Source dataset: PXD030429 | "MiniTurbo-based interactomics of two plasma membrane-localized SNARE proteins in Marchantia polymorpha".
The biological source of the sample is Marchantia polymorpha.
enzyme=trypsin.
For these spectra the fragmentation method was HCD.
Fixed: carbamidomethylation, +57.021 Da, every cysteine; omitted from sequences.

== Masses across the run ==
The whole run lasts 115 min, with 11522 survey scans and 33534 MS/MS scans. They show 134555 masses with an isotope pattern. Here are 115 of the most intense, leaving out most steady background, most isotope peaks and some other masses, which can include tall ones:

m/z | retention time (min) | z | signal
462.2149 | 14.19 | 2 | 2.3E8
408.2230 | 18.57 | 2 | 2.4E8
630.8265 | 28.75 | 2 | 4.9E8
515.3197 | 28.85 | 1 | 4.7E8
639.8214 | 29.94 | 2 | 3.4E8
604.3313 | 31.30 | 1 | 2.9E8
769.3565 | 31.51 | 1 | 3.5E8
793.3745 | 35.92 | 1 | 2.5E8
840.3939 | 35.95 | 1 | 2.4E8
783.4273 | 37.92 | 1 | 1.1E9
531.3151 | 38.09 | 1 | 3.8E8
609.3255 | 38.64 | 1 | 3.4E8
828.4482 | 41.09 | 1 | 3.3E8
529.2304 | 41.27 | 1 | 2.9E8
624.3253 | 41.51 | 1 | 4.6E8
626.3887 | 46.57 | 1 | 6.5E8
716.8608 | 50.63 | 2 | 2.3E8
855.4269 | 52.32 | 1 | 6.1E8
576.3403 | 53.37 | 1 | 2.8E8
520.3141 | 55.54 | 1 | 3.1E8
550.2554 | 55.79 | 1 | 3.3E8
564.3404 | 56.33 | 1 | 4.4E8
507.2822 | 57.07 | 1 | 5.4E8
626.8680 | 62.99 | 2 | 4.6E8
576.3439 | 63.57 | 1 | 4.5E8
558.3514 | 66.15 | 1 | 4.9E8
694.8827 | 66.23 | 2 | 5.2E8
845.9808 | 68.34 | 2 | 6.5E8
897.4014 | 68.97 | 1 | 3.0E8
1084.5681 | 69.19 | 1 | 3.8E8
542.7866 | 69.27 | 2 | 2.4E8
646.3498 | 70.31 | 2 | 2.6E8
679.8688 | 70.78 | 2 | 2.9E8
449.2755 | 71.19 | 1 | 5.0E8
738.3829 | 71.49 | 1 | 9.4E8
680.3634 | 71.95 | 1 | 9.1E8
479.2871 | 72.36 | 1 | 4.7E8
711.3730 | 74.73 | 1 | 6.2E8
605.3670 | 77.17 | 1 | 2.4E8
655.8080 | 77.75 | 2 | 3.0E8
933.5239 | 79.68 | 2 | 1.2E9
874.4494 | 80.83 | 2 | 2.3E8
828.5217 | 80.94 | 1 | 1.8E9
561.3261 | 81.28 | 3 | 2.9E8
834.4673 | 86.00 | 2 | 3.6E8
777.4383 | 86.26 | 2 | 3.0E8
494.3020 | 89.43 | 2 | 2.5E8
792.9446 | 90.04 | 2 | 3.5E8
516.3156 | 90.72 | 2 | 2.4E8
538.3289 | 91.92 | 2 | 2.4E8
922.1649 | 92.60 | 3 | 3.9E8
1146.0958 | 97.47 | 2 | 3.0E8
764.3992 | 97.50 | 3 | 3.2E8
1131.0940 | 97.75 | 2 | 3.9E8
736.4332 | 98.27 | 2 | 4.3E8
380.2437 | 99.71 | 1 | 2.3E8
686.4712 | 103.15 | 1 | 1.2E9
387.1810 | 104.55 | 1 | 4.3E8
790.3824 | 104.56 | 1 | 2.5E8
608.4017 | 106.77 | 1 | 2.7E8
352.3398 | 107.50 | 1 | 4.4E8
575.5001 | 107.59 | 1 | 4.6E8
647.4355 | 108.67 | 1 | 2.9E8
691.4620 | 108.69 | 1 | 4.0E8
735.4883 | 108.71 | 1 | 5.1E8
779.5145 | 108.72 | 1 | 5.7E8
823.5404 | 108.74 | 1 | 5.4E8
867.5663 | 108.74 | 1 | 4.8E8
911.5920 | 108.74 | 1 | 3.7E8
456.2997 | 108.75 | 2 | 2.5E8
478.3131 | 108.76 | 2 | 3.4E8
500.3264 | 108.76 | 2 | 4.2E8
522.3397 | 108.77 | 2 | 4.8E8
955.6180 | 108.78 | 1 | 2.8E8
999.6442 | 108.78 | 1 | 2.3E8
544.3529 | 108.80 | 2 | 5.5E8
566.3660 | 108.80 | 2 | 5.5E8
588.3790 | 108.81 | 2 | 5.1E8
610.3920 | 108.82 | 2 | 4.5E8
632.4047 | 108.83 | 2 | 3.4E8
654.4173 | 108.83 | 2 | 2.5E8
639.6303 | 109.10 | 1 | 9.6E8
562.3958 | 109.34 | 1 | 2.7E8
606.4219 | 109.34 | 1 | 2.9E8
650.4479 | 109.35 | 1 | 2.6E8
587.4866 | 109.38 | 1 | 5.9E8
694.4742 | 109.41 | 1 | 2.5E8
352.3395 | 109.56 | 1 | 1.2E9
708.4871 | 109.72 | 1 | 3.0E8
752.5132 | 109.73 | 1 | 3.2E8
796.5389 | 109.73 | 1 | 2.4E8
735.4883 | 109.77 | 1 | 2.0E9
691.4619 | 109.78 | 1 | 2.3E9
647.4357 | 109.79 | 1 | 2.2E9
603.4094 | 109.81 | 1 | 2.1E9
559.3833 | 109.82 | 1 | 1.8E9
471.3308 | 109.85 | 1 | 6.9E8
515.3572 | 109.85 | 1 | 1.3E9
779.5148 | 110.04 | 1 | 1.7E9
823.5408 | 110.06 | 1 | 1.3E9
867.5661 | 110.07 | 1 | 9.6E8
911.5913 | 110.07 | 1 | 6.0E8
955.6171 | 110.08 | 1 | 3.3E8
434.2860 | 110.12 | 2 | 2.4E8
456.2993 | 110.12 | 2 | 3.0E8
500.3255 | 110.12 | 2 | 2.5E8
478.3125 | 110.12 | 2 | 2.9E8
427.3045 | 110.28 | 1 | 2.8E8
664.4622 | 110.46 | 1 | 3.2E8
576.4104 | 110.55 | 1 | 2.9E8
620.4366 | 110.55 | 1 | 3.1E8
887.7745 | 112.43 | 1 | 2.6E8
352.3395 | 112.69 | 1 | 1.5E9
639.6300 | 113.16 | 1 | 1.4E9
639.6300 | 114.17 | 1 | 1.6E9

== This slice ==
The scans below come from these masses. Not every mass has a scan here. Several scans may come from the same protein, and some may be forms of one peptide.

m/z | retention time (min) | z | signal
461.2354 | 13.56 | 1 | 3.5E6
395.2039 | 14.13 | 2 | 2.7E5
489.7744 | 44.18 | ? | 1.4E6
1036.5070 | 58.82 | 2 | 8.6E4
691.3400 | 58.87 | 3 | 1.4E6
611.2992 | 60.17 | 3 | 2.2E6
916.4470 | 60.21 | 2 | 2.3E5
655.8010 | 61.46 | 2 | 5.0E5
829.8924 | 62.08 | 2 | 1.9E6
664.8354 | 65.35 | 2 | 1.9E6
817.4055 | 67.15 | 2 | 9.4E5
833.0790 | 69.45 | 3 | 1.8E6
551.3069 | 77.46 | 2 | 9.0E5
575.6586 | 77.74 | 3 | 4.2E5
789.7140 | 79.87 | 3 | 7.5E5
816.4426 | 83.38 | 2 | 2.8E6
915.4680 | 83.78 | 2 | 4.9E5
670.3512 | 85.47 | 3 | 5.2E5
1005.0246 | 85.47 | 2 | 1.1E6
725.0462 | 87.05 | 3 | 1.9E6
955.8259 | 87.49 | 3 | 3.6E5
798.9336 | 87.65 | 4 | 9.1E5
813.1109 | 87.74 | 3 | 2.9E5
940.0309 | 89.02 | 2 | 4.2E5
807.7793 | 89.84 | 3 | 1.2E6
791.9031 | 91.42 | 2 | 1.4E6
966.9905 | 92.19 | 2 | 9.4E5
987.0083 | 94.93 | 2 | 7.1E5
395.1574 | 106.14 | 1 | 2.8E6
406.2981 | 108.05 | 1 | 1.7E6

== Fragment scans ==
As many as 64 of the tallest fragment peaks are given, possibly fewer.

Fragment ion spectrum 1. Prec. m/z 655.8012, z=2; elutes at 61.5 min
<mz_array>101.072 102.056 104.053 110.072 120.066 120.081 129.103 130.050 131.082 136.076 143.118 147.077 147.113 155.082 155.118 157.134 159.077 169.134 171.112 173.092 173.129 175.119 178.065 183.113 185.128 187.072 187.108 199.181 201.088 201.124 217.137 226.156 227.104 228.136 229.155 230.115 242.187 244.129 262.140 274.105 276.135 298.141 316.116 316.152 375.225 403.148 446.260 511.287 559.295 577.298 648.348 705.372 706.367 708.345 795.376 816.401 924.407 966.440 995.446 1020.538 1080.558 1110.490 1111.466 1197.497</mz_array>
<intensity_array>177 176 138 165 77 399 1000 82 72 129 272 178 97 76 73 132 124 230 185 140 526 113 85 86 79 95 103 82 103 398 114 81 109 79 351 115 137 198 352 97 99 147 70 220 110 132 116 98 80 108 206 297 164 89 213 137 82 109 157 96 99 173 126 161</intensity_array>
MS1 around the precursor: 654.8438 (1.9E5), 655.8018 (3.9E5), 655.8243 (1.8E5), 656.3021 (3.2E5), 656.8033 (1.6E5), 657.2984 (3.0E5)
Peptide candidates:
  LSDAESMMALKD, high, 99%
From: NADH dehydrogenase [ubiquinone] iron-sulfur protein 1, mitochondrial (AXG93_2423s1290, A0A176VNQ2)
Interpreted peaks: y2 at 262.140; y3 at 375.225; y4 at 446.260; y5 at 577.298; y6 at 708.345; y7 at 795.376; y8 at 924.407; y9 at 995.446; y10 at 1110.490; y11 at 1197.497; b2 at 201.124; b3 at 316.152; y2-18 at 244.129; y5-18 at 559.295; b2-18 at 183.113; b3-18 at 298.141; a2 at 173.129; int(SDA) at 274.105; int(DAE) at 316.116; int(SDAE) at 403.148; E immonium at 102.056; M immonium at 104.053

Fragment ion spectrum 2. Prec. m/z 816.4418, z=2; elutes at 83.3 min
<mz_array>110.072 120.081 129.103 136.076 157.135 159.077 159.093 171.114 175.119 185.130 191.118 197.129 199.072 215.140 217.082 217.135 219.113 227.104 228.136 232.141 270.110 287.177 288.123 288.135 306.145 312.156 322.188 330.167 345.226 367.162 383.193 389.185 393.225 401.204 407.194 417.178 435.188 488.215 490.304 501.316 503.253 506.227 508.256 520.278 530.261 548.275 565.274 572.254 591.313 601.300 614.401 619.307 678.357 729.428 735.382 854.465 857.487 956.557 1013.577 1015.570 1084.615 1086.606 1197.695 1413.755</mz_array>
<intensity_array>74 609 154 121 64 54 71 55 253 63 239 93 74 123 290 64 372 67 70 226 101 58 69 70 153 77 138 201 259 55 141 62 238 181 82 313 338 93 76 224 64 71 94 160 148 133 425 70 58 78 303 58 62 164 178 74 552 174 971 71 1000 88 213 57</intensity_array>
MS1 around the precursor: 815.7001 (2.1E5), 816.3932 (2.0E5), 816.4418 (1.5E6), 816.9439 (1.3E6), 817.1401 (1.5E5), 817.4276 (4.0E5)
Peptide candidates:
  FASEIAGVQDLGVLGR, high, 99%
From: NADH dehydrogenase [ubiquinone] iron-sulfur protein 1, mitochondrial (AXG93_2423s1290, A0A176VNQ2)
Interpreted peaks: y1 at 175.119; y2 at 232.141; y3 at 345.226; y5 at 501.316; y6 at 614.401; y7 at 729.428; y8 at 857.487; y9 at 956.557; y10 at 1013.577; y11 at 1084.615; y12 at 1197.695; b2 at 219.113; b3 at 306.145; b4 at 435.188; b5 at 548.275; b6 at 619.307; b3-18 at 288.135; b4-18 at 417.178; b5-18 at 530.261; b6-18 at 601.300; a2 at 191.118; a4 at 407.194; a5 at 520.278; a6 at 591.313; int(IA-28) at 157.135; int(AS) at 159.077; int(LG) at 171.114; int(IA) at 185.130; int(SE-18) at 199.072; int(SE) at 217.082; int(VQ) at 228.136; int(SEI-18) at 312.156; int(SEI) at 330.167; int(ASEI) at 401.204; F immonium at 120.081

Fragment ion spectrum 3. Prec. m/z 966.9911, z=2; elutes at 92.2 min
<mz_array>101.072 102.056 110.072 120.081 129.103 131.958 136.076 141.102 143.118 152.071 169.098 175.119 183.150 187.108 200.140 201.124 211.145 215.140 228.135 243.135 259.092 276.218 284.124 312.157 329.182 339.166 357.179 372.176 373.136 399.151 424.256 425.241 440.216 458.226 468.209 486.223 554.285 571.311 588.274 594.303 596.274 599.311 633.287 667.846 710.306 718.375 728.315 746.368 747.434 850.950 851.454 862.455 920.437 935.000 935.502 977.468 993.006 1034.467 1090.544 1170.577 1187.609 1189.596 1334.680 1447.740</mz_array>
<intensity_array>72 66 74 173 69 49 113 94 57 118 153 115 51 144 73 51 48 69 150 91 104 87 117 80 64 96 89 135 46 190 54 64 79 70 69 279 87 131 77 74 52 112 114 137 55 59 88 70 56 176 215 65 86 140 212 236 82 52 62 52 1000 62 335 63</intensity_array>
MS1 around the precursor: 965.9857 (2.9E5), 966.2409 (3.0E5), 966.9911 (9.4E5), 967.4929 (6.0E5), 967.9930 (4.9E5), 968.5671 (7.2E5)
Peptide candidates:
  GGIEEIFPLGPLNEYER, high, 99%
From: Malate dehydrogenase (AXG93_3384s1160, A0A176WH29)
Interpreted peaks: y1 at 175.119; y4 at 596.274; y5 at 710.306; y7 at 920.437; y8 at 977.468; y9 at 1090.544; y10 at 1187.609; y10(2+) at 594.303; y11 at 1334.680; y11(2+) at 667.846; y12 at 1447.740; b3 at 228.135; b4 at 357.179; b5 at 486.223; b6 at 599.311; b7 at 746.368; y10-17 at 1170.577; b4-18 at 339.166; b5-18 at 468.209; a3 at 200.140; a4 at 329.182; a5 at 458.226; a6 at 571.311; a7 at 718.375; int(PL-28) at 183.150; int(PL) at 211.145; int(IE-28) at 215.140; int(IE) at 243.135; int(EE) at 259.092; int(IEE) at 372.176; E immonium at 102.056; F immonium at 120.081; Y immonium at 136.076

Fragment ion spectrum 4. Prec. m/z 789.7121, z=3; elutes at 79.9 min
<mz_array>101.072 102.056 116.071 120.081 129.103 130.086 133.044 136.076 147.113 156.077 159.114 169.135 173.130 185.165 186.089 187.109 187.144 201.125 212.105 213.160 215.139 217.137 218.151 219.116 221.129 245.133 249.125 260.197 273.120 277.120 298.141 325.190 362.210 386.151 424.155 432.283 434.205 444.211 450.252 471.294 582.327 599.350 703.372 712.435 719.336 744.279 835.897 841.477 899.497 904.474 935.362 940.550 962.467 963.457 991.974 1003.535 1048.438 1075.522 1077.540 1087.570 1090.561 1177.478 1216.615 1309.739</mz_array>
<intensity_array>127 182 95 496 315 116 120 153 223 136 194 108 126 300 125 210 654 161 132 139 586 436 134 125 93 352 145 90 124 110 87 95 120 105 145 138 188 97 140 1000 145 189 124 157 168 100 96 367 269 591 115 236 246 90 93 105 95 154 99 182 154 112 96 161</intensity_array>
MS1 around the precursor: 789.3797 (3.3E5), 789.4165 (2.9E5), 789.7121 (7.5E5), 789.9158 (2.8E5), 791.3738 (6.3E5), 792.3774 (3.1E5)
Peptide candidates:
  FTANPEDCIEVSVDGSNVTIAK picked at isotope +1, high, 99%
From: NADH dehydrogenase [ubiquinone] iron-sulfur protein 1, mitochondrial (AXG93_2423s1290, A0A176VNQ2)
Interpreted peaks: y1 at 147.113; y2 at 218.151; y4 at 432.283; y9 at 904.474; y10 at 1003.535; y11 at 1090.561; b2 at 249.125; b4 at 434.205; b8 at 935.362; b9 at 1048.438; b10 at 1177.478; y1-18 at 129.103; y1-17 at 130.086; y2-17 at 201.125; a2 at 221.129; E immonium at 102.056; F immonium at 120.081; C(cam) immonium at 133.044

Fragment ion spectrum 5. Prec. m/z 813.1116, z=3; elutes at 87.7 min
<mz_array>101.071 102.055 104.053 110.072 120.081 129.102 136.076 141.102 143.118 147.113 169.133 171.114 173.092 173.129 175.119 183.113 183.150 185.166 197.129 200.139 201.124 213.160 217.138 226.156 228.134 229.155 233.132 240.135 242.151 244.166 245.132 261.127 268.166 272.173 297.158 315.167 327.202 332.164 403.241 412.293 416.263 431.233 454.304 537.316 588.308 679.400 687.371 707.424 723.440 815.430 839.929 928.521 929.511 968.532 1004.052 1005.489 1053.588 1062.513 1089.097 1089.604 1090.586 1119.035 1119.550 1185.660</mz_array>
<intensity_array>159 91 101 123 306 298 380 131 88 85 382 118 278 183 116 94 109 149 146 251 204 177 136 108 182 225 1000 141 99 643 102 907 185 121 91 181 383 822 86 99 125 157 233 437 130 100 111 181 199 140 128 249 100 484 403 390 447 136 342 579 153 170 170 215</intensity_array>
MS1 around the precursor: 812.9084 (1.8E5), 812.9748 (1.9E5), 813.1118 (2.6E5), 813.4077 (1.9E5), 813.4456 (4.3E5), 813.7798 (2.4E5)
Peptide candidates:
  M(ox)LAVAPNLFRVDELEPATPLPK, fairly high, 90%
From: NADH dehydrogenase [ubiquinone] iron-sulfur protein 1, mitochondrial (AXG93_2423s1290, A0A176VNQ2)
Interpreted peaks: y1 at 147.113; y2 at 244.166; y4 at 454.304; y7 at 723.440; y17(2+) at 968.532; y18(2+) at 1004.052; y19(2+) at 1053.588; y20(2+) at 1089.097; b2 at 261.127; b3 at 332.164; b4 at 431.233; y1-18 at 129.102; y2-18 at 226.156; b2-64 at 197.129; b3-64 at 268.166; a2 at 233.132; int(AV-28) at 143.118; int(AV) at 171.114; int(AT) at 173.092; int(NL-28) at 200.139; int(NL) at 228.134; int(AVA) at 242.151; E immonium at 102.055; M immonium at 104.053; F immonium at 120.081; y20(2+) M+1 at 1089.604
Probable co-eluting peptide: IVNIGTVLQVGDGIAR, charge 2, m/z 812.97; its peaks: y1 at 175.119; b2 at 213.160; b3 at 327.202; y4 at 416.263; y6 at 588.308; y9 at 928.521; y12 at 1185.660

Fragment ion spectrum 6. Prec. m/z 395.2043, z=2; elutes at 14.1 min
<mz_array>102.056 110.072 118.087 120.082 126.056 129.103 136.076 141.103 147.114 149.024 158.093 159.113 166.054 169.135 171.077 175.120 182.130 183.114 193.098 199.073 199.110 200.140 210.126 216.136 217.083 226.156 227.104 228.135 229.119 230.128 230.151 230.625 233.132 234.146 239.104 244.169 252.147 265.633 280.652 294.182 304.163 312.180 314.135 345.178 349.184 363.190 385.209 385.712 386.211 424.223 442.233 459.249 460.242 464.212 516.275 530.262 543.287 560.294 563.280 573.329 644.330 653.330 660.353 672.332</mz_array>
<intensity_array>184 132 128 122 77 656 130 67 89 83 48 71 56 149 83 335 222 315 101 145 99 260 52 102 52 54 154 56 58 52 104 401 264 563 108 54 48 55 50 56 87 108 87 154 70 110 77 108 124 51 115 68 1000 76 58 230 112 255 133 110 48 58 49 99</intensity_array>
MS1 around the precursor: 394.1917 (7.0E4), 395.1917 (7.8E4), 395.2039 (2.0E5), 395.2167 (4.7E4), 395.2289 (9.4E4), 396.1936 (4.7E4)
Peptide candidates:
  ESLPESK, high, 99%
From: NADH dehydrogenase [ubiquinone] iron-sulfur protein 1, mitochondrial (AXG93_2423s1290, A0A176VNQ2)
Interpreted peaks: y1 at 147.114; y2 at 234.146; y3 at 363.190; y4 at 460.242; y4(2+) at 230.625; y5 at 573.329; y6 at 660.353; b2 at 217.083; y1-18 at 129.103; y2-18 at 216.136; y3-18 at 345.178; y4-18 at 442.233; b2-18 at 199.073; a1 at 102.056; int(PES) at 314.135

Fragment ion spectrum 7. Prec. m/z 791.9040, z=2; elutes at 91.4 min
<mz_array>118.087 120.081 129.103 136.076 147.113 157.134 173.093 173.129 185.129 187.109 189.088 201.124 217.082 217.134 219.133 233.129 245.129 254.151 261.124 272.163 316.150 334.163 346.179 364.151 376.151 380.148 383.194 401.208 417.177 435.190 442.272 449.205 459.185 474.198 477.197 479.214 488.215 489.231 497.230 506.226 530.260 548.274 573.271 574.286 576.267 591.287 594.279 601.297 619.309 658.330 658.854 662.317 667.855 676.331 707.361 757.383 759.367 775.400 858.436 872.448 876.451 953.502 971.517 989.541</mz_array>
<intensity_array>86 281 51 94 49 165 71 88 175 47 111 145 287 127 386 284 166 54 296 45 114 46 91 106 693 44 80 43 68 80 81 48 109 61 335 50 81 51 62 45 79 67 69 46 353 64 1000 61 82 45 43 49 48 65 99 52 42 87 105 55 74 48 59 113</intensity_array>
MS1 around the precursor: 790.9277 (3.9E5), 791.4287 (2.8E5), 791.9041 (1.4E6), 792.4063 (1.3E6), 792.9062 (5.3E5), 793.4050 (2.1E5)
Peptide candidates:
  ALSEFAGVTLPYDTV, high, 99%
From: NADH dehydrogenase [ubiquinone] iron-sulfur protein 1, mitochondrial (AXG93_2423s1290, A0A176VNQ2)
Interpreted peaks: y1 at 118.087; y2 at 219.133; y3 at 334.163; y4 at 497.230; y5 at 594.279; y6 at 707.361; b2 at 185.129; b3 at 272.163; b4 at 401.208; b5 at 548.274; b6 at 619.309; b7 at 676.331; b8 at 775.400; b9 at 876.451; b10 at 989.541; y2-18 at 201.124; y3-18 at 316.150; y4-18 at 479.214; y5-18 at 576.267; b3-18 at 254.151; b4-18 at 383.194; b5-18 at 530.260; b6-18 at 601.297; b7-18 at 658.330; b8-18 at 757.383; b9-18 at 858.436; b10-18 at 971.517; a2 at 157.134; int(SE-28) at 189.088; int(SE) at 217.082; int(PY-28) at 233.129; int(PY) at 261.124; int(SEF) at 364.151; int(PYD) at 376.151; int(YDT) at 380.148; int(SEFA) at 435.190; int(PYDT) at 477.197; F immonium at 120.081; Y immonium at 136.076

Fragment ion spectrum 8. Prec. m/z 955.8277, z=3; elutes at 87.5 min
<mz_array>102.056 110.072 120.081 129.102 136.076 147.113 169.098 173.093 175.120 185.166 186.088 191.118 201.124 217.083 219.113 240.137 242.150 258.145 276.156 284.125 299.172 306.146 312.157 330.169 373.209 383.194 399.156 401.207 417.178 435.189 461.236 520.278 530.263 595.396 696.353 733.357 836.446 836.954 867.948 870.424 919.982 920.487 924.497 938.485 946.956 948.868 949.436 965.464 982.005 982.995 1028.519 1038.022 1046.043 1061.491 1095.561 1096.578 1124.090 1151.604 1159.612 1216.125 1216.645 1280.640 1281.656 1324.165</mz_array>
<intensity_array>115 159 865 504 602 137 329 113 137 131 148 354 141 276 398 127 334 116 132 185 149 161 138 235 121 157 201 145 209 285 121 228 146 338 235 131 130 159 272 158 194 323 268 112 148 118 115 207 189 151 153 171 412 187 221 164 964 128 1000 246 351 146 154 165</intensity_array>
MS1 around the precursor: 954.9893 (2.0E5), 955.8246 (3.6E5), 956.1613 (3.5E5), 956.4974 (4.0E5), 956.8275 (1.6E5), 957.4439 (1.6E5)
Relative to scan 2, this peptide measures about 1233.59 Da heavier. Shared peaks include scan 2's b2, b3 and b4.
Peptide candidates:
  FASEIAGVQDLGVLGRGGAEEIGTYVEK, high, 99%
From: NADH dehydrogenase [ubiquinone] iron-sulfur protein 1, mitochondrial (AXG93_2423s1290, A0A176VNQ2)
Interpreted peaks: y1 at 147.113; y2 at 276.156; y6 at 696.353; y8 at 938.485; y17(2+) at 867.948; y18(2+) at 924.497; y19(2+) at 982.005; y20(2+) at 1046.043; y21(2+) at 1095.561; y22(2+) at 1124.090; y23(2+) at 1159.612; y26(2+) at 1324.165; b2 at 219.113; b3 at 306.146; b4 at 435.189; y1-18 at 129.102; y2-18 at 258.145; y4-18 at 520.278; y8-18 at 920.487; y8-17(2+) at 461.236; b4-18 at 417.178; b5-18 at 530.263; a2 at 191.118; int(GGA) at 186.088; int(SE) at 217.083; int(IAG) at 242.150; int(SEI-18) at 312.157; int(SEI) at 330.169; int(ASEI) at 401.207; E immonium at 102.056; F immonium at 120.081; Y immonium at 136.076

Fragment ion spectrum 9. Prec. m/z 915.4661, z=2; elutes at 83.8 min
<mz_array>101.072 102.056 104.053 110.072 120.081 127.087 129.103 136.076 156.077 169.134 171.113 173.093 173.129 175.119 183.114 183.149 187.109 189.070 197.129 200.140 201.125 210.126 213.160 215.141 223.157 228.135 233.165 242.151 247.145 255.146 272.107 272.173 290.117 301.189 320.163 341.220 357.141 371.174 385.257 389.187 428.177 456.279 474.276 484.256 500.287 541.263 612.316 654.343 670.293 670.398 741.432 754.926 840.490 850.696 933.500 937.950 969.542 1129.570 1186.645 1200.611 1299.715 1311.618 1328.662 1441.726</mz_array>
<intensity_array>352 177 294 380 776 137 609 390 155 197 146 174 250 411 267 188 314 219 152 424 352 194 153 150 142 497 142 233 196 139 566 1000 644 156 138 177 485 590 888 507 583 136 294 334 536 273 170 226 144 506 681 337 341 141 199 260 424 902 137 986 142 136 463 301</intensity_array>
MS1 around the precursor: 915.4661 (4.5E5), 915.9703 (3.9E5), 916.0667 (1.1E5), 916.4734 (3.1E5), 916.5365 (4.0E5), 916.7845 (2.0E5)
Peptide candidates:
  GMTVLQACEVAGIDIPR, high, 99%
From: NADH dehydrogenase [ubiquinone] iron-sulfur protein 1, mitochondrial (AXG93_2423s1290, A0A176VNQ2)
Interpreted peaks: y1 at 175.119; y2 at 272.173; y3 at 385.257; y4 at 500.287; y6 at 670.398; y7 at 741.432; y8 at 840.490; y9 at 969.542; y10 at 1129.570; y11 at 1200.611; y12 at 1328.662; b2 at 189.070; b3 at 290.117; b4 at 389.187; y2-17 at 255.146; b3-18 at 272.107; b4-18 at 371.174; b5-18 at 484.256; b6-18 at 612.316; int(VA) at 171.113; int(TV-28) at 173.129; int(TV-18) at 183.114; int(TV) at 201.125; int(VL) at 213.160; int(VAG) at 228.135; int(LQ) at 242.151; int(VLQ) at 341.220; Q immonium at 101.072; E immonium at 102.056; M immonium at 104.053

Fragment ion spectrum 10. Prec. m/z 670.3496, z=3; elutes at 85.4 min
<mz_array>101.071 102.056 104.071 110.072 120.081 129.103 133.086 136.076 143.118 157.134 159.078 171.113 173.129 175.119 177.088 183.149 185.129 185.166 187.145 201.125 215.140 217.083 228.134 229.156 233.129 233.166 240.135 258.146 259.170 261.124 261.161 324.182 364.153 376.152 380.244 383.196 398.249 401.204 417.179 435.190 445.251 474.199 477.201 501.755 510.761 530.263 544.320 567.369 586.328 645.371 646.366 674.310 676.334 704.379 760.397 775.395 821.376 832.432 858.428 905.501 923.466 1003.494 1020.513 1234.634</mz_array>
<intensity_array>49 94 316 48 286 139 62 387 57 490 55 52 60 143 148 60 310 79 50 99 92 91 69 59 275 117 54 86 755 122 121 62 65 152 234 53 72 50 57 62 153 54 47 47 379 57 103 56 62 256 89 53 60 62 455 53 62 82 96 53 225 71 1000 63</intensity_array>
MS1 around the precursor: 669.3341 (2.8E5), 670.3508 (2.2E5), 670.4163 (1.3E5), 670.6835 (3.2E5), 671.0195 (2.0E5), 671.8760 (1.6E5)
Relative to scan 7, the neutral mass is about 426.23 Da heavier. Shared peaks include scan 7's b2, b4, b7 and b8. Shifted by that mass: scan 7's y1 to 544.320 (y5 here), y2 to 645.371 (y6 here), y3 to 760.397 (y7 here), y4 to 923.466 (y8 here), y5 to 1020.513 (y9 here).
Peptide candidates:
  ALSEFAGVTLPYDTVNGVR, high, 99%
From: NADH dehydrogenase [ubiquinone] iron-sulfur protein 1, mitochondrial (AXG93_2423s1290, A0A176VNQ2)
Interpreted peaks: y1 at 175.119; y4 at 445.251; y5 at 544.320; y6 at 645.371; y7 at 760.397; y8 at 923.466; y9 at 1020.513; y9(2+) at 510.761; y11 at 1234.634; b2 at 185.129; b4 at 401.204; b7 at 676.334; b8 at 775.395; y9-17 at 1003.494; y9-18(2+) at 501.755; b4-18 at 383.196; b5-18 at 530.263; b9-18 at 858.428; a2 at 157.134; int(LS-28) at 173.129; int(TL-28) at 187.145; int(LS) at 201.125; int(TL) at 215.140; int(SE) at 217.083; int(AGV) at 228.134; int(PY-28) at 233.129; int(GVT-18) at 240.135; int(GVT) at 258.146; int(PY) at 261.124; int(SEF) at 364.153; int(PYD) at 376.152; int(SEFA) at 435.190; int(PYDT) at 477.201; E immonium at 102.056; F immonium at 120.081; Y immonium at 136.076

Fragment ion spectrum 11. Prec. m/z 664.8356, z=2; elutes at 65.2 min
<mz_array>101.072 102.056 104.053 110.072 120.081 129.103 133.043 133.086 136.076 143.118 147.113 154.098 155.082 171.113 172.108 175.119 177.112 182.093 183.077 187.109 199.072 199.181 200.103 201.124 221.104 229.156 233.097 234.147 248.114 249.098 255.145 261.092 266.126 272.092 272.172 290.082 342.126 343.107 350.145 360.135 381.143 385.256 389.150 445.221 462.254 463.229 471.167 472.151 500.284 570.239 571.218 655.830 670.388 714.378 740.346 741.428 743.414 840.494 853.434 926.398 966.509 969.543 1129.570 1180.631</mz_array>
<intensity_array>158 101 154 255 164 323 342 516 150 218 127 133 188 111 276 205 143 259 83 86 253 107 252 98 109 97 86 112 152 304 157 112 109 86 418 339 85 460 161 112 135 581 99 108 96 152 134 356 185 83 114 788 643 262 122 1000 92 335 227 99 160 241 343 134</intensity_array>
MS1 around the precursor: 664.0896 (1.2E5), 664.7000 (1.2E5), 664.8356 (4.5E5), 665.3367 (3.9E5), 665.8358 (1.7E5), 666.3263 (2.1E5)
Against scan 9, this peptide measures about 501.26 Da lighter. Recurring here: scan 9's y2, y3, y4, y6, y7, y8, y9 and y10.
Peptide candidates:
  QACEVAGIDIPR, high, 99%
From: NADH dehydrogenase [ubiquinone] iron-sulfur protein 1, mitochondrial (AXG93_2423s1290, A0A176VNQ2)
Interpreted peaks: y1 at 175.119; y2 at 272.172; y3 at 385.256; y4 at 500.284; y6 at 670.388; y7 at 741.428; y8 at 840.494; y9 at 969.543; y10 at 1129.570; b2 at 200.103; b3 at 360.135; y2-17 at 255.145; b2-18 at 182.093; b2-17 at 183.077; b3-18 at 342.126; b3-17 at 343.107; b4-18 at 471.167; b4-17 at 472.151; b5-18 at 570.239; b5-17 at 571.218; b9-18 at 926.398; a1 at 101.072; a2 at 172.108; precursor-18(2+) at 655.830; int(VA-28) at 143.118; int(VA) at 171.113; int(CE) at 290.082; int(CEV) at 389.150; E immonium at 102.056; C(cam) immonium at 133.043

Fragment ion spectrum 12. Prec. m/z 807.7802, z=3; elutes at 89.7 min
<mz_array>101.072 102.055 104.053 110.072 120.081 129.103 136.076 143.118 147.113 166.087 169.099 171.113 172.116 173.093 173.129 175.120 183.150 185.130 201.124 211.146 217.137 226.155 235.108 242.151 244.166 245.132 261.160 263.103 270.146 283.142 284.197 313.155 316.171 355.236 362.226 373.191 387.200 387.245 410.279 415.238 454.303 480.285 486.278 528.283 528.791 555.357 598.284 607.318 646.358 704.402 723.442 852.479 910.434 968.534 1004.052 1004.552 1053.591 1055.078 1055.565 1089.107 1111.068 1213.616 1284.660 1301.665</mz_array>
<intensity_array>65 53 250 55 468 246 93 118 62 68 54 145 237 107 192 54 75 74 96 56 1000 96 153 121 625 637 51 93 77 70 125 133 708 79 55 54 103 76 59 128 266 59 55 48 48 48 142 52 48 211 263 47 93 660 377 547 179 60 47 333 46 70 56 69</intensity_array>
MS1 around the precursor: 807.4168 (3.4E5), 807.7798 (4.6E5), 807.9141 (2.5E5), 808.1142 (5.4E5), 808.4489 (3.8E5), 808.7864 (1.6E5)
Relative to scan 5, this peptide measures about 15.99 Da lighter. Shared peaks include scan 5's y1, y2, y4, y7, y17(2+), y18(2+), y19(2+) and y20(2+). Shifted by that mass: that scan's b2 to 245.132, b3 to 316.171, b4 to 415.238.
Peptide candidates:
  MLAVAPNLFRVDELEPATPLPK, fairly high, 90%
From: NADH dehydrogenase [ubiquinone] iron-sulfur protein 1, mitochondrial (AXG93_2423s1290, A0A176VNQ2)
Interpreted peaks: y1 at 147.113; y2 at 244.166; y4 at 454.303; y5 at 555.357; y7 at 723.442; y7(2+) at 362.226; y8 at 852.479; y17(2+) at 968.534; y18(2+) at 1004.052; y19(2+) at 1053.591; y20(2+) at 1089.107; b2 at 245.132; b3 at 316.171; b4 at 415.238; b5 at 486.278; y1-18 at 129.103; y2-18 at 226.155; a2 at 217.137; a4 at 387.245; int(AV-28) at 143.118; int(AP) at 169.099; int(AV) at 171.113; int(AT) at 173.093; int(PL-28) at 183.150; int(LA) at 185.130; int(PL) at 211.146; int(AVA) at 242.151; int(LF) at 261.160; int(PAT) at 270.146; int(APN) at 283.142; int(LAV) at 284.197; int(LAVA) at 355.236; int(PATPL) at 480.285; E immonium at 102.055; M immonium at 104.053; F immonium at 120.081; y18(2+) M+1 at 1004.552

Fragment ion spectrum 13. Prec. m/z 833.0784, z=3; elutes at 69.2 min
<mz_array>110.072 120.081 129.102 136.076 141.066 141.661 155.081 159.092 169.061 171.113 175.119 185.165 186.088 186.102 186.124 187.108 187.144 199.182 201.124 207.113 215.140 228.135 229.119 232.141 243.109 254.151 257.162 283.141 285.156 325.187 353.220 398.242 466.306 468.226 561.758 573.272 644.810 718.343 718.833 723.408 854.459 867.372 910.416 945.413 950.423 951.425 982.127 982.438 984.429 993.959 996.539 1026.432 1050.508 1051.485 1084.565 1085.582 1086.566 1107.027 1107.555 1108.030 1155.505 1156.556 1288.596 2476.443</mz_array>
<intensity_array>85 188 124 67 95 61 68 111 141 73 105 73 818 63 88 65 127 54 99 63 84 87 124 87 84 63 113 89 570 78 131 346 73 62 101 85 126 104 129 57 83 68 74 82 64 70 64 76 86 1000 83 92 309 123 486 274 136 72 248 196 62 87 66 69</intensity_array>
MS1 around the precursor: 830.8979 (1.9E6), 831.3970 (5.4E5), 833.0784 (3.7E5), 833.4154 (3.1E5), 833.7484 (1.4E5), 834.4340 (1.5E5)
Peptide candidates:
  ANVILPGVAYSEKEGTYENTEGR, high, 99%
From: NADH dehydrogenase [ubiquinone] iron-sulfur protein 1, mitochondrial (AXG93_2423s1290, A0A176VNQ2)
Interpreted peaks: y1 at 175.119; y2 at 232.141; y9 at 1026.432; y10 at 1155.505; y15(2+) at 867.372; y17(2+) at 945.413; y18(2+) at 993.959; y19(2+) at 1050.508; y20(2+) at 1107.027; y21(2+) at 1156.556; b2 at 186.088; b3 at 285.156; b4 at 398.242; b11 at 1085.582; y8-18 at 951.425; b2-17 at 169.061; a3 at 257.162; int(PG) at 155.081; int(VA) at 171.113; int(GVA) at 228.135; int(PGV) at 254.151; int(PGVA) at 325.187; Y immonium at 136.076

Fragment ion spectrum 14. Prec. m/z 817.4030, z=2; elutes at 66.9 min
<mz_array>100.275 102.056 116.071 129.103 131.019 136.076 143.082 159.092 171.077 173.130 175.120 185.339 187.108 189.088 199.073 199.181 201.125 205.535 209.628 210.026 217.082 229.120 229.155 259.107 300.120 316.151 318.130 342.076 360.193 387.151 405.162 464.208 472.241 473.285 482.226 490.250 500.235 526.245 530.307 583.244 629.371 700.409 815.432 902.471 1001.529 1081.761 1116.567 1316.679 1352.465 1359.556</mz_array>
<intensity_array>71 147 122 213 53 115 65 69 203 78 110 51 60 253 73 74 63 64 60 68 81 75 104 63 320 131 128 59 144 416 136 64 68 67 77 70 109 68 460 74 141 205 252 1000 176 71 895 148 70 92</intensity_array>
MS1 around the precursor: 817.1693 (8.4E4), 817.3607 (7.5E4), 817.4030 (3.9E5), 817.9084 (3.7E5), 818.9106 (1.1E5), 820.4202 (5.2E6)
Peptide candidates:
  STESIDVSDAVGANIR, high, 99%
From: NADH dehydrogenase [ubiquinone] iron-sulfur protein 1, mitochondrial (AXG93_2423s1290, A0A176VNQ2)
Interpreted peaks: y1 at 175.120; y4 at 473.285; y5 at 530.307; y6 at 629.371; y7 at 700.409; y8 at 815.432; y9 at 902.471; y10 at 1001.529; y11 at 1116.567; y13 at 1316.679; b2 at 189.088; b3 at 318.130; b4 at 405.162; b2-18 at 171.077; b3-18 at 300.120; b4-18 at 387.151; b5-18 at 500.235; int(SI-28) at 173.130; int(VS) at 187.108; int(ES-18) at 199.073; int(SI) at 201.125; int(ES) at 217.082; int(ID) at 229.120; int(SID) at 316.151; E immonium at 102.056

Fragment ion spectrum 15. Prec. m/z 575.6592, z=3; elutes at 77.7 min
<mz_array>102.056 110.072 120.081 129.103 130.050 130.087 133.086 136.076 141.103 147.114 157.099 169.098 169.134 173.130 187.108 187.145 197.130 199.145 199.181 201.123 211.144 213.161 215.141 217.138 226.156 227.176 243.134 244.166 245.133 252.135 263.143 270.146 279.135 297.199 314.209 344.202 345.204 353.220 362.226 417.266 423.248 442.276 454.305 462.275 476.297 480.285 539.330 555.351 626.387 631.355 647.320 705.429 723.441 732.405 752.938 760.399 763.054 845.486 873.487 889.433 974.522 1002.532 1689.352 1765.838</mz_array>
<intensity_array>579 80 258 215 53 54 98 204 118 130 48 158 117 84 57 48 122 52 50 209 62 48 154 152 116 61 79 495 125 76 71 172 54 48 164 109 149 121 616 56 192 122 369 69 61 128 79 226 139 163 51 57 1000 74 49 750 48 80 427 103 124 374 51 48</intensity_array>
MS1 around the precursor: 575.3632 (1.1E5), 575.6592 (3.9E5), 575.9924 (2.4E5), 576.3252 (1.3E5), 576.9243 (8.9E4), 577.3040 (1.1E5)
Against scan 12, this peptide measures about 696.36 Da lighter. Recurring here: that scan's y1, y2, y4, y5, y7 and y7(2+).
Peptide candidates:
  LFRVDELEPATPLPK, high, 99%
From: NADH dehydrogenase [ubiquinone] iron-sulfur protein 1, mitochondrial (AXG93_2423s1290, A0A176VNQ2)
Interpreted peaks: y1 at 147.114; y2 at 244.166; y4 at 454.305; y5 at 555.351; y6 at 626.387; y7 at 723.441; y7(2+) at 362.226; b3 at 417.266; b5 at 631.355; b6 at 760.399; b7 at 873.487; b8 at 1002.532; y1-18 at 129.103; y1-17 at 130.087; y2-18 at 226.156; y7-18 at 705.429; y7-18(2+) at 353.220; b13-18(2+) at 732.405; a7 at 845.486; int(PA-28) at 141.103; int(PA) at 169.098; int(PL) at 211.144; int(EL-28) at 215.141; int(EL) at 243.134; int(PAT-18) at 252.135; int(PAT) at 270.146; int(PATPL) at 480.285; E immonium at 102.056; F immonium at 120.081

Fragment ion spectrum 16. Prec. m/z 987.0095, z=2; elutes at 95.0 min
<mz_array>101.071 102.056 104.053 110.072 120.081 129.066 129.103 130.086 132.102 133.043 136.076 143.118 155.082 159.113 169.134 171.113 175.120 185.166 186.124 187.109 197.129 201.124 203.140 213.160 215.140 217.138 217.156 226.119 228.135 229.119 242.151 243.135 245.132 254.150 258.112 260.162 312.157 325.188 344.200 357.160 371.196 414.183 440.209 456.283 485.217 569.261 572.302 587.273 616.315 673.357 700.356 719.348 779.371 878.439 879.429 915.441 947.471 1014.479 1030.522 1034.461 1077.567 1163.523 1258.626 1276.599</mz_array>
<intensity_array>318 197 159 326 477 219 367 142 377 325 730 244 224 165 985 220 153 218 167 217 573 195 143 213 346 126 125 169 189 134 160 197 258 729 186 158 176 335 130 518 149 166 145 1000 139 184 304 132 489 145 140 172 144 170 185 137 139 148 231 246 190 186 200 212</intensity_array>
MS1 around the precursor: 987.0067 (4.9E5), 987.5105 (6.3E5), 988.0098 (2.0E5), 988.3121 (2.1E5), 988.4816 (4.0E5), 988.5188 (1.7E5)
Peptide candidates:
  LMVSELSGNVIDVCPVGAL, high, 99%
From: NADH dehydrogenase [ubiquinone] iron-sulfur protein 1, mitochondrial (AXG93_2423s1290, A0A176VNQ2)
Interpreted peaks: y1 at 132.102; y2 at 203.140; y3 at 260.162; y5 at 456.283; y6 at 616.315; b2 at 245.132; b3 at 344.200; b6 at 673.357; b10 at 1030.522; b12 at 1258.626; y3-18 at 242.151; a2 at 217.138; int(VGA) at 228.135; int(PVG) at 254.150; int(PVGA) at 325.188; int(VCP) at 357.160; int(CPVG) at 414.183; E immonium at 102.056; M immonium at 104.053; C(cam) immonium at 133.043

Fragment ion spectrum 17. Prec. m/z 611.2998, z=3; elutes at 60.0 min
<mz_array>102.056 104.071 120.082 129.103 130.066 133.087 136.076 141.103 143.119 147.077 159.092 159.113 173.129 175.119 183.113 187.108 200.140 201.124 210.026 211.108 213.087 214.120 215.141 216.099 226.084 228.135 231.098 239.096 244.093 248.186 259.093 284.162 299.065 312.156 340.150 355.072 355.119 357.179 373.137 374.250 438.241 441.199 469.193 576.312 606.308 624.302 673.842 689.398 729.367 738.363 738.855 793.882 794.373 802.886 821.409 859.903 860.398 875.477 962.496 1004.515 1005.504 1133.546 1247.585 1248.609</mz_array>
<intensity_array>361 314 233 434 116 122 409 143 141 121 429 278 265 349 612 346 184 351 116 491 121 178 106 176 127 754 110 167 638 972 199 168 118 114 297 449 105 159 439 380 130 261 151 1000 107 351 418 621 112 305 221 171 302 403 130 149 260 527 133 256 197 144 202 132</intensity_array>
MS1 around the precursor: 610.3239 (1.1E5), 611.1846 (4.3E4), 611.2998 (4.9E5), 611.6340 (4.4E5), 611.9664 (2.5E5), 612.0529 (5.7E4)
Peptide candidates:
  LNEEVNEEWISDKAR, high, 99%
From: NADH dehydrogenase [ubiquinone] iron-sulfur protein 1, mitochondrial (AXG93_2423s1290, A0A176VNQ2)
Interpreted peaks: y1 at 175.119; y3 at 374.250; y5 at 576.312; y6 at 689.398; y7 at 875.477; y7(2+) at 438.241; y8 at 1004.515; y9 at 1133.546; y10 at 1247.585; y10(2+) at 624.302; y11(2+) at 673.842; y12(2+) at 738.363; y13(2+) at 802.886; y14(2+) at 859.903; b2 at 228.135; b3 at 357.179; b13(2+) at 793.882; y12-18(2+) at 729.367; y13-17(2+) at 794.373; b2-17 at 211.108; b3-17 at 340.150; b4-17 at 469.193; a2 at 200.140; int(IS-28) at 173.129; int(IS-18) at 183.113; int(IS) at 201.124; int(VN) at 214.120; int(NE-28) at 216.099; int(NE-18) at 226.084; int(EE-28) at 231.098; int(NE) at 244.093; int(EE) at 259.093; int(NEE) at 373.137; E immonium at 102.056; W immonium at 159.092; y14(2+) M+1 at 860.398

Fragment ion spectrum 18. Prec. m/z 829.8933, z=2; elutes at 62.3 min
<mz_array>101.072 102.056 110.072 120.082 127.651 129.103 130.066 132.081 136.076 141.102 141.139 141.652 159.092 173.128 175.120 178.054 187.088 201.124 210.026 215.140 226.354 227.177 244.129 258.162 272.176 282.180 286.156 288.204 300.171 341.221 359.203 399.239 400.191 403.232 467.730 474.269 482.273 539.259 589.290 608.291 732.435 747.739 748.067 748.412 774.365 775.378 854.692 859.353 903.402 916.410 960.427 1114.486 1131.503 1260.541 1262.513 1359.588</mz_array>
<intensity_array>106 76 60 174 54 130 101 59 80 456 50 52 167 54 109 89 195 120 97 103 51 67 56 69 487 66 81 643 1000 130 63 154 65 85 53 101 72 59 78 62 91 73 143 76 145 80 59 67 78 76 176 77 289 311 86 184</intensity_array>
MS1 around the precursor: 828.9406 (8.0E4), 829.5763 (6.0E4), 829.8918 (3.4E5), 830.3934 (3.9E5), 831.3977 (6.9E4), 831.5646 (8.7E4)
Peptide candidates:
  LWVEGNGENADADLR, high, 99%
From: NADH dehydrogenase [ubiquinone] iron-sulfur protein 1, mitochondrial (AXG93_2423s1290, A0A176VNQ2)
Interpreted peaks: y1 at 175.120; y2 at 288.204; y3 at 403.232; y4 at 474.269; y5 at 589.290; y7 at 774.365; y8 at 903.402; y9 at 960.427; y11 at 1131.503; y12 at 1260.541; y13 at 1359.588; b2 at 300.171; b3 at 399.239; y11-17 at 1114.486; a2 at 272.176; int(WV-28) at 258.162; int(WV) at 286.156; E immonium at 102.056; W immonium at 159.092

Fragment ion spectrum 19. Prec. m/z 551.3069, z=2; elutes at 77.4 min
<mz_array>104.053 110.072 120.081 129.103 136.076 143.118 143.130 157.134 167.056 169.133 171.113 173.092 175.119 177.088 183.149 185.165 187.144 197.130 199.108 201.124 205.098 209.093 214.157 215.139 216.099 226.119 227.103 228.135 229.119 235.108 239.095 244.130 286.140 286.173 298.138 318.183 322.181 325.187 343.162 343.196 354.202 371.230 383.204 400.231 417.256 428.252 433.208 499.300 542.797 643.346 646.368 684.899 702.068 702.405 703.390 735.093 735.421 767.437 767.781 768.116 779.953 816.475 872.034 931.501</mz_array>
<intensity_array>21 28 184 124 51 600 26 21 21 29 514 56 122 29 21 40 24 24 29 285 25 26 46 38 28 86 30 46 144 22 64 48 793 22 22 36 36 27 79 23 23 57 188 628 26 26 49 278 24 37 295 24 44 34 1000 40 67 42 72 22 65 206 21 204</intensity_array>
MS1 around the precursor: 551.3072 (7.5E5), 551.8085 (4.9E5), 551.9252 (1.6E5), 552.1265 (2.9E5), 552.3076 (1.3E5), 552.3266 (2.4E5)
Peptide candidates:
  GLDLGFVPGAR, high, 99%
From: NADH dehydrogenase [ubiquinone] iron-sulfur protein 1, mitochondrial (AXG93_2423s1290, A0A176VNQ2)
Interpreted peaks: y1 at 175.119; y4 at 400.231; y5 at 499.300; y6 at 646.368; y7 at 703.390; y8 at 816.475; y9 at 931.501; b2 at 171.113; b3 at 286.140; y4-17 at 383.204; a2 at 143.118; precursor-17(2+) at 542.797; int(VP-28) at 169.133; int(VP) at 197.130; int(LD-28) at 201.124; int(GF) at 205.098; int(PGA) at 226.119; int(LD) at 229.119; int(LGF) at 318.183; int(VPGA) at 325.187; int(DLGF) at 433.208; F immonium at 120.081

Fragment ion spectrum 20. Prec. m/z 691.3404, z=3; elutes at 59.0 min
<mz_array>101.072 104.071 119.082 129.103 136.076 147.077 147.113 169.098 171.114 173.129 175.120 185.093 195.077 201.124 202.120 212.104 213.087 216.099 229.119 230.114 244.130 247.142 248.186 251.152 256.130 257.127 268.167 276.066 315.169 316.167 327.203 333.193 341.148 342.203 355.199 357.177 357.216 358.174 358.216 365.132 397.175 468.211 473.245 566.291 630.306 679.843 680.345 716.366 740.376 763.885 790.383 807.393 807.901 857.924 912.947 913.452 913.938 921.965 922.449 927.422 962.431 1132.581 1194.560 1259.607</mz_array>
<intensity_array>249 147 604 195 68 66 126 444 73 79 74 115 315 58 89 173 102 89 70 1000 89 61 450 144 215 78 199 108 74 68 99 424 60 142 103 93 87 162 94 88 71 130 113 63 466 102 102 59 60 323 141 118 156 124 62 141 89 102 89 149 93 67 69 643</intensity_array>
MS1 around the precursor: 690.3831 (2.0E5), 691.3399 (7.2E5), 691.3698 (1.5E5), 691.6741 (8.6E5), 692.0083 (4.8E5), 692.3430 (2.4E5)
Peptide candidates:
  TQQTSPAVPTVGDARDDWK, high, 99%
From: NADH dehydrogenase [ubiquinone] iron-sulfur protein 1, mitochondrial (AXG93_2423s1290, A0A176VNQ2)
Interpreted peaks: y1 at 147.113; y2 at 333.193; y6 at 790.383; y8 at 962.431; y11 at 1259.607; y11(2+) at 630.306; y12(2+) at 679.843; y14(2+) at 763.885; y15(2+) at 807.393; y16(2+) at 857.924; y17(2+) at 921.965; b2 at 230.114; b3 at 358.174; y1-18 at 129.103; y2-17 at 316.167; y3-17(2+) at 216.099; y17-18(2+) at 912.947; y17-17(2+) at 913.452; b2-18 at 212.104; b2-17 at 213.087; b3-17 at 341.148; a2 at 202.120; int(PA) at 169.098; int(AV) at 171.114; int(TV-28) at 173.129; int(SP) at 185.093; int(TV) at 201.124; int(SPA) at 256.130; int(QQ) at 257.127; int(PAV) at 268.167; int(SPAV) at 355.199; int(TSPA) at 357.177; Q immonium at 101.072; y12(2+) M+1 at 680.345; y15(2+) M+1 at 807.901

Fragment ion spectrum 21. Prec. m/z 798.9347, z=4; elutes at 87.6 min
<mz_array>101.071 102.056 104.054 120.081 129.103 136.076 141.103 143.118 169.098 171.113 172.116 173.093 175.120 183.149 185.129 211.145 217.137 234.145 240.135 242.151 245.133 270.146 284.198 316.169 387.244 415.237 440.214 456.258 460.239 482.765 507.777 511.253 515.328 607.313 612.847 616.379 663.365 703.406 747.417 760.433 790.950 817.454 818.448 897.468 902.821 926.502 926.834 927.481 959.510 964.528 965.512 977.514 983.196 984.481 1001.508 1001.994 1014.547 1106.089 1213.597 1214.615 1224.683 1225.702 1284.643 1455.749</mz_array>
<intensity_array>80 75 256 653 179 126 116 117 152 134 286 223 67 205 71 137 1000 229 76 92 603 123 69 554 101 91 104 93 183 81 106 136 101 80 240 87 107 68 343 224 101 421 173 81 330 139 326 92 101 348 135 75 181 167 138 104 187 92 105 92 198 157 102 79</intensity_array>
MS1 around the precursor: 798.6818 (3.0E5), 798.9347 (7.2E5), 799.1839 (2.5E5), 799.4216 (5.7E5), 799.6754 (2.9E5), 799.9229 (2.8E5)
Peptide candidates:
  MLAVAPNLFRVDELEPATPLPKESLPESK picked at isotope +1, fairly high, 90%
From: NADH dehydrogenase [ubiquinone] iron-sulfur protein 1, mitochondrial (AXG93_2423s1290, A0A176VNQ2)
Interpreted peaks: y2 at 234.145; y4 at 460.239; y9 at 1014.547; y9(2+) at 507.777; y11 at 1224.683; y11(2+) at 612.847; y12(2+) at 663.365; y14(2+) at 747.417; y24(3+) at 902.821; y25(3+) at 926.502; y26(3+) at 959.510; y27(3+) at 983.196; b2 at 245.133; b3 at 316.169; b4 at 415.237; y1-18 at 129.103; y3-18(2+) at 173.093; a2 at 217.137; a4 at 387.244; int(AP-28) at 141.103; int(AV-28) at 143.118; int(AP) at 169.098; int(AV) at 171.113; int(PL-28) at 183.149; int(LA) at 185.129; int(PL) at 211.145; int(AVA) at 242.151; int(PAT) at 270.146; int(LAV) at 284.198; E immonium at 102.056; M immonium at 104.054; F immonium at 120.081; y25(3+) M+1 at 926.834

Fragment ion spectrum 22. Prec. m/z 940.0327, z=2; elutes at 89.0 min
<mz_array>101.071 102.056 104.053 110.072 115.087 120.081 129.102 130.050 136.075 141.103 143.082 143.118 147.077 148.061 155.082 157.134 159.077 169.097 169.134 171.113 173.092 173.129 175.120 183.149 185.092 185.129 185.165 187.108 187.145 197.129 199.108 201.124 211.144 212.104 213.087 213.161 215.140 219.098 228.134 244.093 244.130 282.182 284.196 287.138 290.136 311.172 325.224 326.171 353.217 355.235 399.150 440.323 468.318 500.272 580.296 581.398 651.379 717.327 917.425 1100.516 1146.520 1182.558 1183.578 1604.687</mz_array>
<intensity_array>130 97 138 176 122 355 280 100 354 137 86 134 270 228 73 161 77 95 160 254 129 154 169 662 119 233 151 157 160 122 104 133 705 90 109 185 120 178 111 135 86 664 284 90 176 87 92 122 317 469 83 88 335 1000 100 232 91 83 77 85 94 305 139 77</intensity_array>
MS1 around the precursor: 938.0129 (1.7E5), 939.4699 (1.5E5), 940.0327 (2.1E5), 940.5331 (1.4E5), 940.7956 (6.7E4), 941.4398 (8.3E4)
Peptide candidates:
  AIVAIISNPVNSTVPIAAE, high, 99%
From: Malate dehydrogenase (AXG93_3384s1160, A0A176WH29)
Interpreted peaks: y1 at 148.061; y2 at 219.098; y3 at 290.136; y5 at 500.272; b2 at 185.129; b3 at 284.196; b4 at 355.235; b5 at 468.318; b6 at 581.398; y1-18 at 130.050; a2 at 157.134; a5 at 440.323; int(PIA) at 282.182; int(NPV) at 311.172; int(PIAA) at 353.217; E immonium at 102.056

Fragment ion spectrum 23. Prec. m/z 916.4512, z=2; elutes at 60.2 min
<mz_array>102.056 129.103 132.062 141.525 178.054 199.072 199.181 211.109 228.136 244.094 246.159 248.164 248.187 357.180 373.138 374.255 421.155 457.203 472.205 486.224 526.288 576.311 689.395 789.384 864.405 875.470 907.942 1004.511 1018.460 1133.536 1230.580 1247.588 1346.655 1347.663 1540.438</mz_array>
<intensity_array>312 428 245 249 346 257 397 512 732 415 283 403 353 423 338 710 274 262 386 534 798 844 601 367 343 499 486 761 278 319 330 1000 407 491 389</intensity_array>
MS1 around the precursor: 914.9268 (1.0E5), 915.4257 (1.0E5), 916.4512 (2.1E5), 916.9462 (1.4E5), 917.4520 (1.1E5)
The same neutral mass as scan 17, in a different charge state and at about the same time. Recurring here: scan 17's b2, b3, y3, y5, y6, y7, y8 and y10.
Peptide candidates:
  LNEEVNEEWISDKAR, fairly high, 90%
From: NADH dehydrogenase [ubiquinone] iron-sulfur protein 1, mitochondrial (AXG93_2423s1290, A0A176VNQ2)
Interpreted peaks: y2 at 246.159; y3 at 374.255; y5 at 576.311; y6 at 689.395; y7 at 875.470; y8 at 1004.511; y10 at 1247.588; y11 at 1346.655; b2 at 228.136; b3 at 357.180; b4 at 486.224; y10-17 at 1230.580; b2-17 at 211.109; precursor-17(2+) at 907.942; int(NE) at 244.094; int(NEE) at 373.138; int(NEEV) at 472.205; E immonium at 102.056; y11 M+1 at 1347.663

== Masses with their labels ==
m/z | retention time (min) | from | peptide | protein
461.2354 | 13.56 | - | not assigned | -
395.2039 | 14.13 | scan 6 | ESLPESK | NADH dehydrogenase [ubiquinone] iron-sulfur protein 1, mitochondrial (A0A176VNQ2)
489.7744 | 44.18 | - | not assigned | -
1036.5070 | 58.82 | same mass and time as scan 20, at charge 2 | TQQTSPAVPTVGDARDDWK | NADH dehydrogenase [ubiquinone] iron-sulfur protein 1, mitochondrial (A0A176VNQ2)
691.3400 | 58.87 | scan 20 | TQQTSPAVPTVGDARDDWK | NADH dehydrogenase [ubiquinone] iron-sulfur protein 1, mitochondrial (A0A176VNQ2)
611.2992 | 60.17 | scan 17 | LNEEVNEEWISDKAR | NADH dehydrogenase [ubiquinone] iron-sulfur protein 1, mitochondrial (A0A176VNQ2)
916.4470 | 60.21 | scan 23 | LNEEVNEEWISDKAR | NADH dehydrogenase [ubiquinone] iron-sulfur protein 1, mitochondrial (A0A176VNQ2)
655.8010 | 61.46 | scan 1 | LSDAESMMALKD | NADH dehydrogenase [ubiquinone] iron-sulfur protein 1, mitochondrial (A0A176VNQ2)
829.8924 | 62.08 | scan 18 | LWVEGNGENADADLR | NADH dehydrogenase [ubiquinone] iron-sulfur protein 1, mitochondrial (A0A176VNQ2)
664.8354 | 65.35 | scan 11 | QACEVAGIDIPR | NADH dehydrogenase [ubiquinone] iron-sulfur protein 1, mitochondrial (A0A176VNQ2)
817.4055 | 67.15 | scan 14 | STESIDVSDAVGANIR | NADH dehydrogenase [ubiquinone] iron-sulfur protein 1, mitochondrial (A0A176VNQ2)
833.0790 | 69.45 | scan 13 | ANVILPGVAYSEKEGTYENTEGR | NADH dehydrogenase [ubiquinone] iron-sulfur protein 1, mitochondrial (A0A176VNQ2)
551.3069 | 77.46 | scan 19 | GLDLGFVPGAR | NADH dehydrogenase [ubiquinone] iron-sulfur protein 1, mitochondrial (A0A176VNQ2)
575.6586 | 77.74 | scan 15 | LFRVDELEPATPLPK | NADH dehydrogenase [ubiquinone] iron-sulfur protein 1, mitochondrial (A0A176VNQ2)
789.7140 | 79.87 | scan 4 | FTANPEDCIEVSVDGSNVTIAK picked at isotope +1 | NADH dehydrogenase [ubiquinone] iron-sulfur protein 1, mitochondrial (A0A176VNQ2)
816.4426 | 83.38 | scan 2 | FASEIAGVQDLGVLGR | NADH dehydrogenase [ubiquinone] iron-sulfur protein 1, mitochondrial (A0A176VNQ2)
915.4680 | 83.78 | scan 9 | GMTVLQACEVAGIDIPR | NADH dehydrogenase [ubiquinone] iron-sulfur protein 1, mitochondrial (A0A176VNQ2)
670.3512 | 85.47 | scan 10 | ALSEFAGVTLPYDTVNGVR | NADH dehydrogenase [ubiquinone] iron-sulfur protein 1, mitochondrial (A0A176VNQ2)
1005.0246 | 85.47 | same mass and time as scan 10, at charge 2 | ALSEFAGVTLPYDTVNGVR | NADH dehydrogenase [ubiquinone] iron-sulfur protein 1, mitochondrial (A0A176VNQ2)
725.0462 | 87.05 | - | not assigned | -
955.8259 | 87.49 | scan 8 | FASEIAGVQDLGVLGRGGAEEIGTYVEK | NADH dehydrogenase [ubiquinone] iron-sulfur protein 1, mitochondrial (A0A176VNQ2)
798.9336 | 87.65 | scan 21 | MLAVAPNLFRVDELEPATPLPKESLPESK picked at isotope +1 | NADH dehydrogenase [ubiquinone] iron-sulfur protein 1, mitochondrial (A0A176VNQ2)
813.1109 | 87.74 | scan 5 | M(ox)LAVAPNLFRVDELEPATPLPK | NADH dehydrogenase [ubiquinone] iron-sulfur protein 1, mitochondrial (A0A176VNQ2)
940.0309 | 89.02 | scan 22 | AIVAIISNPVNSTVPIAAE | Malate dehydrogenase (A0A176WH29)
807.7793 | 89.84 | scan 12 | MLAVAPNLFRVDELEPATPLPK | NADH dehydrogenase [ubiquinone] iron-sulfur protein 1, mitochondrial (A0A176VNQ2)
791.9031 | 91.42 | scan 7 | ALSEFAGVTLPYDTV | NADH dehydrogenase [ubiquinone] iron-sulfur protein 1, mitochondrial (A0A176VNQ2)
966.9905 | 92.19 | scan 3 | GGIEEIFPLGPLNEYER | Malate dehydrogenase (A0A176WH29)
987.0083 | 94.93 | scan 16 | LMVSELSGNVIDVCPVGAL | NADH dehydrogenase [ubiquinone] iron-sulfur protein 1, mitochondrial (A0A176VNQ2)
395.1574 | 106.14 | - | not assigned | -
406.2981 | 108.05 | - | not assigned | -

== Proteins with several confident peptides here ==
- Scans 1, 2, 4, 5, 6, 7, 8, 9, 10, 11, 12, 13, 14, 15, 16, 17, 18, 19, 20, 21 and 23: 19 peptides of NADH dehydrogenase [ubiquinone] iron-sulfur protein 1, mitochondrial (AXG93_2423s1290, A0A176VNQ2). These scans cover residues 110-148, 271-317, 333-348, 363-377, 431-442, 452-466, 606-616, 661-702, 706-724 and 727-755 of its 793 residues.
- Scans 3 and 22: 2 peptides of Malate dehydrogenase (AXG93_3384s1160, A0A176WH29). These scans cover residues 149-167 and 311-327 of its 353 residues.